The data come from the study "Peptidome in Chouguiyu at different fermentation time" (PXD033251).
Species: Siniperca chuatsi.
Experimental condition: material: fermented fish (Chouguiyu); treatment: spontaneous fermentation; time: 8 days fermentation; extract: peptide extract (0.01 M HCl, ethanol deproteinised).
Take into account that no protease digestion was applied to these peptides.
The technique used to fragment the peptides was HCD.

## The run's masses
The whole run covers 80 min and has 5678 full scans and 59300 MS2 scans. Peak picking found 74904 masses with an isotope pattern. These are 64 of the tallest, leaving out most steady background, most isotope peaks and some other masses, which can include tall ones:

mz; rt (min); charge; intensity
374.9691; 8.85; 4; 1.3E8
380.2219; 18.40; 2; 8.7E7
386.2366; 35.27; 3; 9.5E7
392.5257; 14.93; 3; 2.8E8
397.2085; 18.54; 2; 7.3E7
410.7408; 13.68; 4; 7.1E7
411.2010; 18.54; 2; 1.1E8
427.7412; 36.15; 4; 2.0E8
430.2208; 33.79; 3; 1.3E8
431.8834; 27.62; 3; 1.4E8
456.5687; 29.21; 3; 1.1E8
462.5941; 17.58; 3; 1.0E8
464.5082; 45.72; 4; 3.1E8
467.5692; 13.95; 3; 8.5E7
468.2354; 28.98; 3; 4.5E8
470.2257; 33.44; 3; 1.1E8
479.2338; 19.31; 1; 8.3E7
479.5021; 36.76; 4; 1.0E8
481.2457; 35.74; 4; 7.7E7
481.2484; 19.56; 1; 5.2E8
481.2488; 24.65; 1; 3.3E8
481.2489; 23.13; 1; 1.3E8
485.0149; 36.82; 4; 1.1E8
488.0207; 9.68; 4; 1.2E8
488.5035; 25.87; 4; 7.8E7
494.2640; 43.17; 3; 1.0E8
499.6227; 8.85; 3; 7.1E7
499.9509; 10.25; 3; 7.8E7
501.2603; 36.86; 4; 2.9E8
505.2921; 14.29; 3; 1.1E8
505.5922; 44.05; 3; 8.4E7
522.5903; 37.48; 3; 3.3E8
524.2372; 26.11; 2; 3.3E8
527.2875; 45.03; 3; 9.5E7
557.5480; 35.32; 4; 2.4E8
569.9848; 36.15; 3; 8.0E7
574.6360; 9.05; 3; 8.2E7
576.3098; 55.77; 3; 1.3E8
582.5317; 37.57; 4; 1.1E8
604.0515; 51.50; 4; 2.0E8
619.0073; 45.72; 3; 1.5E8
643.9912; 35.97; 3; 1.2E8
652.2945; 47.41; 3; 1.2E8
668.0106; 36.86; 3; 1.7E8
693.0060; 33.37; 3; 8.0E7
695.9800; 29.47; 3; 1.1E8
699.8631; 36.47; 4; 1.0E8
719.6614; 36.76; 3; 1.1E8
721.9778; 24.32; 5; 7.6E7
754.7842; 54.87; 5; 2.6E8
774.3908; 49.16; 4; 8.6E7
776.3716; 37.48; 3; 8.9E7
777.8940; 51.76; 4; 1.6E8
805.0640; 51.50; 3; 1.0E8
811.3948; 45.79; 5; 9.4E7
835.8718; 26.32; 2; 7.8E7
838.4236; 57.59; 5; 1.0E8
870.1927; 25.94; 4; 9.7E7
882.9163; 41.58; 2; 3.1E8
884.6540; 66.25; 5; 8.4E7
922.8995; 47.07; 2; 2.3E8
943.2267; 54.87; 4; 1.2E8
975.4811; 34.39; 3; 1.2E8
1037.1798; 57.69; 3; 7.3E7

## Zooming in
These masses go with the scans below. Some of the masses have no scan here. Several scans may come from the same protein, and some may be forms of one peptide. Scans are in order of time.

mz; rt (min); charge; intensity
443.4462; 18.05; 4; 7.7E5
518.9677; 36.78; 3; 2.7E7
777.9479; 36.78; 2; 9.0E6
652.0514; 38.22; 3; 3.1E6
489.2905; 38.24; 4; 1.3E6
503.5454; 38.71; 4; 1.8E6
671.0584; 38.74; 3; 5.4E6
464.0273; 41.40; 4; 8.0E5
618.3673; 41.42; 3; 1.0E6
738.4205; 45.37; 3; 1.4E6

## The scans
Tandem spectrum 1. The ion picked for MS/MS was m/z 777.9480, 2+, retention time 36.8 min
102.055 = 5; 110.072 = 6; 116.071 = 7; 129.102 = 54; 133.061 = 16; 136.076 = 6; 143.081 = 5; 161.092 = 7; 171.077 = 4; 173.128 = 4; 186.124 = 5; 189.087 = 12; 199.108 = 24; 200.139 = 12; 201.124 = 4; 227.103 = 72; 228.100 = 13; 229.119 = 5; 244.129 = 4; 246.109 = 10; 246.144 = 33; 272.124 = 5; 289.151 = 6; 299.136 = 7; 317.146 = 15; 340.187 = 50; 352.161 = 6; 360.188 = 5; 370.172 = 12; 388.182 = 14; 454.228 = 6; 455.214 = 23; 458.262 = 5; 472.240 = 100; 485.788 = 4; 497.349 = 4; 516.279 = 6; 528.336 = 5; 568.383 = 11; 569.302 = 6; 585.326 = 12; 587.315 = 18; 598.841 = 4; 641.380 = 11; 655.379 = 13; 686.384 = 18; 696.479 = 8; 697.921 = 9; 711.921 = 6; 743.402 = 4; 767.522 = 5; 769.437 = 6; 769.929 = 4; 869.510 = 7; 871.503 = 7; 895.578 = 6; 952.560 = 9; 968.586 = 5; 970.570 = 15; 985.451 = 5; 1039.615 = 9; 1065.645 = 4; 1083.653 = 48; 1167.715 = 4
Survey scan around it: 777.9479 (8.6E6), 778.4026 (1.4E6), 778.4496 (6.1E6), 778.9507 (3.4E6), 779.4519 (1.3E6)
Call: STGAAKAVGKVIPELN
Est. probability: 99%
Other possibilities: none found
From: Glyceraldehyde-3-phosphate dehydrogenase (D7RF66, Siniperca chuatsi)
Peak identities:
- 472.24: y4+
- 227.10: PE internal
- 340.19: IPE internal
- 1083.65: b12+
- 246.14: y2+
- 199.11: PE-CO internal
- 455.21: y4-NH3+
- 587.32: b7+
- 686.38: b8+
- 133.06: y1+
- 317.15: b4+
- 970.57: b11+
- 388.18: b5+
- 655.38: b14++
- 228.10: b3-H2O+
- 585.33: y5+
- 200.14: AK internal
- 189.09: b2+
- 370.17: b5-H2O+
- 246.11: b3+
- 952.56: b11-H2O+
- 1039.62: y10+
- 871.50: b10+
- 161.09: a2+
- 299.14: b4-H2O+
- 869.51: y8+
- 569.30: b7-H2O+
- 516.28: b6+
- 769.44: parent-NH3++
- 711.92: b15++
- 454.23: y4-H2O+
- 289.15: a4+
- 229.12: y2-NH3+
- 102.06: immonium E
- 968.59: y9+
- 360.19: a5+
- 186.12: GK internal
- 143.08: AA internal
- 743.40: b9+
- 171.08: b2-H2O+
- 1065.65: b12-H2O+
- 485.79: b11++
- 1167.72: y11+

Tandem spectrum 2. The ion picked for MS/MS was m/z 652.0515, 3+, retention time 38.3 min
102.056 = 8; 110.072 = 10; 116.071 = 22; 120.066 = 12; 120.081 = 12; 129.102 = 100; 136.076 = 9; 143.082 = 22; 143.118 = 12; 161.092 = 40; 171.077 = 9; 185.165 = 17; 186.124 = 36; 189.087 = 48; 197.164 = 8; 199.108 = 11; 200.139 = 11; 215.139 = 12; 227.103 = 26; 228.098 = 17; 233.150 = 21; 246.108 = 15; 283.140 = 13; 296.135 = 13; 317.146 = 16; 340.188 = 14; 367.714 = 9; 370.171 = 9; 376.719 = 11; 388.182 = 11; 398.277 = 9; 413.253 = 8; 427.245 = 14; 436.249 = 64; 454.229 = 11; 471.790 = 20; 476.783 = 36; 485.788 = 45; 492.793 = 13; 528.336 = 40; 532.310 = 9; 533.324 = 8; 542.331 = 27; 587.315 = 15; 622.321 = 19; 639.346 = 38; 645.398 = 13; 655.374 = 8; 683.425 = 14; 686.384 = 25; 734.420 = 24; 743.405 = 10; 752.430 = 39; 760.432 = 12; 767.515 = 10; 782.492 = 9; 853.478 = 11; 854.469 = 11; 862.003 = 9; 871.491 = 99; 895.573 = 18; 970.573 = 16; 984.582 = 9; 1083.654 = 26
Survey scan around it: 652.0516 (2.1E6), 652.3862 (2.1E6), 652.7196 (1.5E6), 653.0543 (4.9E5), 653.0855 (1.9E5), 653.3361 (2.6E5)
Against scan 1, the neutral mass is about 399.25 Da heavier. Shared peaks include scan 1's b7+, b8+, b9+, b10+, b11+, b11++, b12+ and b14++. Moved by the same mass: scan 1's y1+ to 532.31 (y5+ here), y2+ to 645.40 (y6+ here), y5+ to 984.58 (y9+ here).
Call: STGAAKAVGKVIPELNGKLT
Est. probability: 99%
Other possibilities: none found
From: Glyceraldehyde-3-phosphate dehydrogenase (D7RF66, Siniperca chuatsi)
Peak identities:
- 871.49: b10+
- 436.25: b10++
- 189.09: b2+
- 485.79: b11++
- 161.09: a2+
- 639.35: PELNGK internal
- 186.12: GK internal
- 476.78: b11-H2O++
- 542.33: b12++
- 227.10: PE internal
- 1083.65: b12+
- 686.38: b8+
- 143.08: AA internal
- 233.15: y2+
- 228.10: b3-H2O+
- 317.15: b4+
- 970.57: b11+
- 587.32: b7+
- 246.11: b3+
- 340.19: IPE internal
- 427.25: b10-H2O++
- 645.40: y6+
- 492.79: y9++
- 120.07: y1+
- 215.14: y2-H2O+
- 760.43: b16-NH3++
- 854.47: b10-NH3+
- 388.18: b5+
- 199.11: PE-CO internal
- 454.23: PELN internal
- 200.14: AK internal
- 743.41: b9+
- 171.08: b2-H2O+
- 984.58: y9+
- 532.31: y5+
- 398.28: GKVI internal
- 370.17: b5-H2O+
- 102.06: y1-H2O+
- 533.32: b12-H2O++
- 413.25: LNGK internal
- 655.37: b14++

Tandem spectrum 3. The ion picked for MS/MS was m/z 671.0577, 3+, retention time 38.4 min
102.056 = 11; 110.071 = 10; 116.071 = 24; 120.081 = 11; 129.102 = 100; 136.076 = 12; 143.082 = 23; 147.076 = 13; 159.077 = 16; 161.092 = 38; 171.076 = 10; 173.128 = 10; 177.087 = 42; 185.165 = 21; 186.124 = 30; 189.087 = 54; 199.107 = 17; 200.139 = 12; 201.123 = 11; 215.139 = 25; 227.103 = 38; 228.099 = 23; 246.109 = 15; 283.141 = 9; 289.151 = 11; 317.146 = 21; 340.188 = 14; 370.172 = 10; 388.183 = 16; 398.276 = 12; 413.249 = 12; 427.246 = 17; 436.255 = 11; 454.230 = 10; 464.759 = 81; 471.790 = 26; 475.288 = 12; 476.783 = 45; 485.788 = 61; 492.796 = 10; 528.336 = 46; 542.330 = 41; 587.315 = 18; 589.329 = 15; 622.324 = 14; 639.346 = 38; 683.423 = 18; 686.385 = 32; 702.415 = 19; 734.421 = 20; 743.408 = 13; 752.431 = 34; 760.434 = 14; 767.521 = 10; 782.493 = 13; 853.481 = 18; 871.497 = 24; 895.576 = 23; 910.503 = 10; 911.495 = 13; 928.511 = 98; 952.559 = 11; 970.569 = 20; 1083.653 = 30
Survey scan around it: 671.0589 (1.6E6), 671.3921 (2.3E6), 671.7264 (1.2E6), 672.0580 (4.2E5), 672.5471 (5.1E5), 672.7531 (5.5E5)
Compared with scan 2, the neutral mass is about 57.02 Da heavier. The peaks in common include that scan's b8+, b9+, b10+, b10++, b11+, b11++, b12+ and b12++. Moved by the same mass: scan 2's y1+ to 177.09 (y2+ here), y5+ to 589.33 (y6+ here), y6+ to 702.42 (y7+ here).
Call: STGAAKAVGKVIPELNGKLTG
Est. probability: 99%
Other possibilities: none found
From: Glyceraldehyde-3-phosphate dehydrogenase (D7RF66, Siniperca chuatsi)
Peak identities:
- 928.51: y9+
- 464.76: y9++
- 485.79: b11++
- 189.09: b2+
- 476.78: b11-H2O++
- 177.09: y2+
- 542.33: b12++
- 227.10: PE internal
- 161.09: a2+
- 639.35: PELNGK internal
- 686.39: b8+
- 186.12: GK internal
- 1083.65: b12+
- 215.14: LT internal
- 871.50: b10+
- 143.08: AA internal
- 228.10: b3-H2O+
- 317.15: b4+
- 970.57: b11+
- 702.42: y7+
- 587.32: b7+
- 853.48: b10-H2O+
- 199.11: PE-CO internal
- 427.25: b10-H2O++
- 388.18: b5+
- 159.08: y2-H2O+
- 246.11: b3+
- 589.33: y6+
- 340.19: IPE internal
- 760.43: b16-NH3++
- 743.41: b9+
- 398.28: GKVI internal
- 475.29: y5+
- 413.25: LNGK internal
- 200.14: AK internal
- 289.15: a4+
- 102.06: immonium E
- 201.12: y4-NH3++
- 952.56: b11-H2O+
- 436.26: b10++
- 171.08: b2-H2O+
- 370.17: b5-H2O+
- 910.50: y9-H2O+
- 454.23: PELN internal

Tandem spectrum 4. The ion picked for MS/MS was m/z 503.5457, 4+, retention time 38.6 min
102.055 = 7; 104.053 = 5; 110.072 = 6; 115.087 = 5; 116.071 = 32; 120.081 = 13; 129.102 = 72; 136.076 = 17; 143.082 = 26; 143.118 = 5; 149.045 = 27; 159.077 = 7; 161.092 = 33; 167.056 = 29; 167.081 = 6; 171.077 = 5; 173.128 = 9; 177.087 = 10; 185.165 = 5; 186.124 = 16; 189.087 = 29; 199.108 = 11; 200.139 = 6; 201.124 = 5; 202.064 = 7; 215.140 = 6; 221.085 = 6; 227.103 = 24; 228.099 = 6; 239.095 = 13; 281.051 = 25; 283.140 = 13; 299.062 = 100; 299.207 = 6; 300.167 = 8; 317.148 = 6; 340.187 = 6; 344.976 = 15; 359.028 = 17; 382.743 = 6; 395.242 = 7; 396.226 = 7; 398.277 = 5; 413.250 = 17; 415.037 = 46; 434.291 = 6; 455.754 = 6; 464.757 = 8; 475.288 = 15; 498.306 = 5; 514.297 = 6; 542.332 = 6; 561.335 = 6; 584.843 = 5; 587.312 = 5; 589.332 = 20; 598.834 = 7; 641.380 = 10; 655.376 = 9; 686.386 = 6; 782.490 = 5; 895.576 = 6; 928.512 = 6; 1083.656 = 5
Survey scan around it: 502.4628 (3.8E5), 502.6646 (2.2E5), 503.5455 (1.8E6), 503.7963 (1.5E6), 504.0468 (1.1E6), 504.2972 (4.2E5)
Same neutral mass as scan 3, at another charge and at about the same time. Recurring here: that scan's b8+, b12+, b12++, y2+, y5+, y6+, y9+ and y9++.
Call: STGAAKAVGKVIPELNGKLTG
Est. probability: 90%
Other possibilities: none found
From: Glyceraldehyde-3-phosphate dehydrogenase (D7RF66, Siniperca chuatsi)
Peak identities:
- 161.09: a2+
- 189.09: b2+
- 589.33: y6+
- 413.25: LNGK internal
- 475.29: y5+
- 177.09: y2+
- 655.38: b14++
- 300.17: NGK internal
- 464.76: y9++
- 102.06: immonium E
- 159.08: y2-H2O+
- 228.10: b3-H2O+
- 542.33: b12++
- 928.51: y9+
- 686.39: b8+
- 299.21: KAV internal
- 317.15: b4+
- 340.19: IPE internal
- 455.75: y9-H2O++
- 398.28: GKVI internal
- 171.08: b2-H2O+
- 1083.66: b12+
- 201.12: y4-NH3++
- 587.31: b7+

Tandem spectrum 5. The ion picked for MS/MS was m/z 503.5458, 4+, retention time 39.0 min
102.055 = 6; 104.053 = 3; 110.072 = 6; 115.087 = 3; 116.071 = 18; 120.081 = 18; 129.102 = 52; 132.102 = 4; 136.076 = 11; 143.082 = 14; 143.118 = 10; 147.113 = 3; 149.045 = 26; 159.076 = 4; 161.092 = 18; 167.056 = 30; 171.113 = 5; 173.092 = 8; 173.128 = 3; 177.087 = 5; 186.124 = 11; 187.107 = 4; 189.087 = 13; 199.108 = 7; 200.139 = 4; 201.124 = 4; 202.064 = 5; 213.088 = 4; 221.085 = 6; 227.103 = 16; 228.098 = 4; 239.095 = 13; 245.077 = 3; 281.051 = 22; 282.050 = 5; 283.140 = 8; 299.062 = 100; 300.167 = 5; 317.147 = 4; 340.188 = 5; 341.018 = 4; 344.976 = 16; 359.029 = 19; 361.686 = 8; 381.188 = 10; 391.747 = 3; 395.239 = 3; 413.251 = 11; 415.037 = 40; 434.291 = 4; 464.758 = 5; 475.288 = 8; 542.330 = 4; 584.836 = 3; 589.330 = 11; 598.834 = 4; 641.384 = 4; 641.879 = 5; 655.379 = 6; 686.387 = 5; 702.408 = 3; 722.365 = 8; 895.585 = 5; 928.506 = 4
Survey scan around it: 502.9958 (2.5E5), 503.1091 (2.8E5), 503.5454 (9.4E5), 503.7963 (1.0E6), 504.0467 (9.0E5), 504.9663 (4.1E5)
The same precursor as scan 4 and at about the same time. Shared peaks include scan 4's b8+, b12++, b14++, y2+, y5+, y6+, y9+ and y9++.
Call: STGAAKAVGKVIPELNGKLTG
Est. probability: 90%
Other possibilities: none found
From: Glyceraldehyde-3-phosphate dehydrogenase (D7RF66, Siniperca chuatsi)
Peak identities:
- 161.09: a2+
- 189.09: b2+
- 589.33: y6+
- 475.29: y5+
- 655.38: b14++
- 102.06: immonium E
- 177.09: y2+
- 464.76: y9++
- 686.39: b8+
- 228.10: b3-H2O+
- 542.33: b12++
- 201.12: y4-NH3++
- 928.51: y9+
- 317.15: b4+
- 159.08: y2-H2O+
- 702.41: y7+

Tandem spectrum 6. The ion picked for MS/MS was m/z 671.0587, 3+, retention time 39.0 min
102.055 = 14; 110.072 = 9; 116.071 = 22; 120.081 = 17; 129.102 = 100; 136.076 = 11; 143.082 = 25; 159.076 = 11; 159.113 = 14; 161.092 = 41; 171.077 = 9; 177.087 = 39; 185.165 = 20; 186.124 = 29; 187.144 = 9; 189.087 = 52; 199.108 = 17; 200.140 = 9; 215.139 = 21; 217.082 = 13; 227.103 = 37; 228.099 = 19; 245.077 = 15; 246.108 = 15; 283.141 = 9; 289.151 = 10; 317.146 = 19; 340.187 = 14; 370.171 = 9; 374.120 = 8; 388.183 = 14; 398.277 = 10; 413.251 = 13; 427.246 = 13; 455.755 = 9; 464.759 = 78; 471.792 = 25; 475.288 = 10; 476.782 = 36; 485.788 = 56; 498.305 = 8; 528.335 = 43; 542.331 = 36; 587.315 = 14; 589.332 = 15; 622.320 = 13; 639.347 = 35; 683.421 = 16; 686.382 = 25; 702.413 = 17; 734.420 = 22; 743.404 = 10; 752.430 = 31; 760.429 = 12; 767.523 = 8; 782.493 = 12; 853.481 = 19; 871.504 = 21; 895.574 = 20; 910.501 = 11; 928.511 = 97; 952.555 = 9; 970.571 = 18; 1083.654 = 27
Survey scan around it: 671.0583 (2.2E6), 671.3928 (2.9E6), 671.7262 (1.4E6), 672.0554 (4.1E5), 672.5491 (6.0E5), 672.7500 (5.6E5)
The same neutral mass as scan 5, in a different charge state and at about the same time. Recurring here: scan 5's b8+, b12++, y2+, y5+, y6+, y7+, y9+ and y9++.
Call: STGAAKAVGKVIPELNGKLTG
Est. probability: 99%
Other possibilities: none found
From: Glyceraldehyde-3-phosphate dehydrogenase (D7RF66, Siniperca chuatsi)
Peak identities:
- 928.51: y9+
- 464.76: y9++
- 485.79: b11++
- 189.09: b2+
- 161.09: a2+
- 177.09: y2+
- 227.10: PE internal
- 476.78: b11-H2O++
- 542.33: b12++
- 639.35: PELNGK internal
- 186.12: GK internal
- 1083.65: b12+
- 686.38: b8+
- 143.08: AA internal
- 871.50: b10+
- 215.14: LT internal
- 853.48: b10-H2O+
- 317.15: b4+
- 228.10: b3-H2O+
- 970.57: b11+
- 199.11: PE-CO internal
- 702.41: y7+
- 589.33: y6+
- 246.11: b3+
- 587.32: b7+
- 102.06: immonium E
- 388.18: b5+
- 340.19: IPE internal
- 427.25: b10-H2O++
- 413.25: LNGK internal
- 760.43: b16-NH3++
- 159.08: y2-H2O+
- 910.50: y9-H2O+
- 743.40: b9+
- 398.28: GKVI internal
- 475.29: y5+
- 289.15: a4+
- 200.14: AK internal
- 370.17: b5-H2O+
- 952.56: b11-H2O+
- 187.14: LT-CO internal
- 171.08: b2-H2O+
- 455.76: y9-H2O++

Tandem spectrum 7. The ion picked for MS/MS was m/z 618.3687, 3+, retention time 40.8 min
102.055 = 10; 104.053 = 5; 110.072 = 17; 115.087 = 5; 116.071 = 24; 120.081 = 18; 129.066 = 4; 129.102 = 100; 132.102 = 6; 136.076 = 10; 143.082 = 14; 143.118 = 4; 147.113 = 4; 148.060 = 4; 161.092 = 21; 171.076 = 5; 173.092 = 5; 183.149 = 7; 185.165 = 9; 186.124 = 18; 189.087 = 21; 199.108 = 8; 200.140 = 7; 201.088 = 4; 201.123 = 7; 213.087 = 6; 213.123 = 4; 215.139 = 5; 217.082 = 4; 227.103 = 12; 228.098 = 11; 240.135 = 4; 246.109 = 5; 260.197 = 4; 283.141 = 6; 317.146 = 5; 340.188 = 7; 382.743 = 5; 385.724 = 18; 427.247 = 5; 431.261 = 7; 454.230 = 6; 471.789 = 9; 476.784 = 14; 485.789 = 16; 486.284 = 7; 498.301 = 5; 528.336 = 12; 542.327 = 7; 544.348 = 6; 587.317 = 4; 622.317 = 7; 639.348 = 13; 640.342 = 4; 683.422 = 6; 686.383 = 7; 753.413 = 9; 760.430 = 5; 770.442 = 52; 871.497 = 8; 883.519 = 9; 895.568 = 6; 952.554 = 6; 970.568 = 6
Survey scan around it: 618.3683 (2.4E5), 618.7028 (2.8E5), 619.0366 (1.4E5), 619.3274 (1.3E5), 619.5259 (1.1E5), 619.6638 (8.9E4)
Compared with scan 2, this peptide measures about 101.05 Da lighter. Recurring here: scan 2's b3+, b4+, b7+, b8+, b10+, b11+, b11++ and b12++. Shifted by that mass: scan 2's y2+ to 132.10 (y1+ here), y5+ to 431.26 (y4+ here), y6+ to 544.35 (y5+ here), y9+ to 883.52 (y8+ here).
Call: STGAAKAVGKVIPELNGKL
Est. probability: 99%
Other possibilities: none found
From: Glyceraldehyde-3-phosphate dehydrogenase (D7RF66, Siniperca chuatsi)
Peak identities:
- 770.44: y7+
- 189.09: b2+
- 161.09: a2+
- 385.72: y7++
- 485.79: b11++
- 476.78: b11-H2O++
- 639.35: PELNGK internal
- 228.10: b3-H2O+
- 102.06: immonium E
- 883.52: y8+
- 753.41: y7-NH3+
- 871.50: b10+
- 686.38: b8+
- 431.26: y4+
- 542.33: b12++
- 340.19: IPE internal
- 454.23: PELN internal
- 132.10: y1+
- 970.57: b11+
- 544.35: y5+
- 952.55: b11-H2O+
- 246.11: b3+
- 760.43: b16-NH3++
- 317.15: b4+
- 171.08: b2-H2O+
- 427.25: b10-H2O++
- 587.32: b7+
- 260.20: y2+

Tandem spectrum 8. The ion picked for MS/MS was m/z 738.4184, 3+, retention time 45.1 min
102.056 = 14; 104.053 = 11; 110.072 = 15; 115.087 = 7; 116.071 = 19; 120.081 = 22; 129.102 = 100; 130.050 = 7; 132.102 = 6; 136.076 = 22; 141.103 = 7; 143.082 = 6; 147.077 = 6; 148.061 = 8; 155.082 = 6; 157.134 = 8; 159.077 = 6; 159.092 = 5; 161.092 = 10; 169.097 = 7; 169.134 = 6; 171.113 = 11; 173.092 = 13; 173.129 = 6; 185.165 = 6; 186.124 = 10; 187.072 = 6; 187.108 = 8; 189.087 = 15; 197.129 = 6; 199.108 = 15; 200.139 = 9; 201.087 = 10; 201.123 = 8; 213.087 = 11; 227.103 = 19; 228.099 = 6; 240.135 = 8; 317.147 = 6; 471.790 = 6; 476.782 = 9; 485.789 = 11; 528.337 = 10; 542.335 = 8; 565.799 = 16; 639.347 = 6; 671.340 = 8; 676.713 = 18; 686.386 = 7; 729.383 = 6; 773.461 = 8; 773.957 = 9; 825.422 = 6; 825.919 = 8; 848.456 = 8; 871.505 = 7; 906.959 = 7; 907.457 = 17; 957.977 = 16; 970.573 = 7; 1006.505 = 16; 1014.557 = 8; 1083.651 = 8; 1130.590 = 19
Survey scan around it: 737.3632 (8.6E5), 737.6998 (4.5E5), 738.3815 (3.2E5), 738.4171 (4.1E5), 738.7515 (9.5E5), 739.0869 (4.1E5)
Against scan 6, the neutral mass is about 202.08 Da heavier. Shared peaks include that scan's b2+, b4+, b8+, b10+, b11+, b11++, b12+ and b12++. Shifted by that mass, divided by the ion's charge: that scan's y9+ to 1130.59 (y11+ here), y9++ to 565.80 (y11++ here).
Call: STGAAKAVGKVIPELNGKLTGMA
Est. probability: 90%
Other possibilities: none found
From: Glyceraldehyde-3-phosphate dehydrogenase (D7RF66, Siniperca chuatsi)
Peak identities:
- 1130.59: y11+
- 565.80: y11++
- 189.09: b2+
- 102.06: immonium E
- 104.05: immonium M
- 485.79: b11++
- 161.09: a2+
- 476.78: b11-H2O++
- 1083.65: b12+
- 542.34: b12++
- 970.57: b11+
- 871.51: b10+
- 686.39: b8+
- 228.10: b3-H2O+
- 317.15: b4+

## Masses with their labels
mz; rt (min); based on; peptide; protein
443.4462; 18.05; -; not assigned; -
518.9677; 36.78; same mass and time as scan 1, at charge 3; STGAAKAVGKVIPELN; Glyceraldehyde-3-phosphate dehydrogenase (D7RF66)
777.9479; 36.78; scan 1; STGAAKAVGKVIPELN; Glyceraldehyde-3-phosphate dehydrogenase (D7RF66)
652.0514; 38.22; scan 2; STGAAKAVGKVIPELNGKLT; Glyceraldehyde-3-phosphate dehydrogenase (D7RF66)
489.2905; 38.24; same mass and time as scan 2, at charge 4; STGAAKAVGKVIPELNGKLT; Glyceraldehyde-3-phosphate dehydrogenase (D7RF66)
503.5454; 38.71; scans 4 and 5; STGAAKAVGKVIPELNGKLTG; Glyceraldehyde-3-phosphate dehydrogenase (D7RF66)
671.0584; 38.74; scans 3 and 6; STGAAKAVGKVIPELNGKLTG; Glyceraldehyde-3-phosphate dehydrogenase (D7RF66)
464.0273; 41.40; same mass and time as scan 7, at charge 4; STGAAKAVGKVIPELNGKL; Glyceraldehyde-3-phosphate dehydrogenase (D7RF66)
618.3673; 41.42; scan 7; STGAAKAVGKVIPELNGKL; Glyceraldehyde-3-phosphate dehydrogenase (D7RF66)
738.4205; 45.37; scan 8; STGAAKAVGKVIPELNGKLTGMA; Glyceraldehyde-3-phosphate dehydrogenase (D7RF66)

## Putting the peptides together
- Scans 1, 2, 3, 4, 5, 6, 7 and 8: 5 peptides of Glyceraldehyde-3-phosphate dehydrogenase (D7RF66, Siniperca chuatsi). These scans cover residues 208-230 of its 333 residues.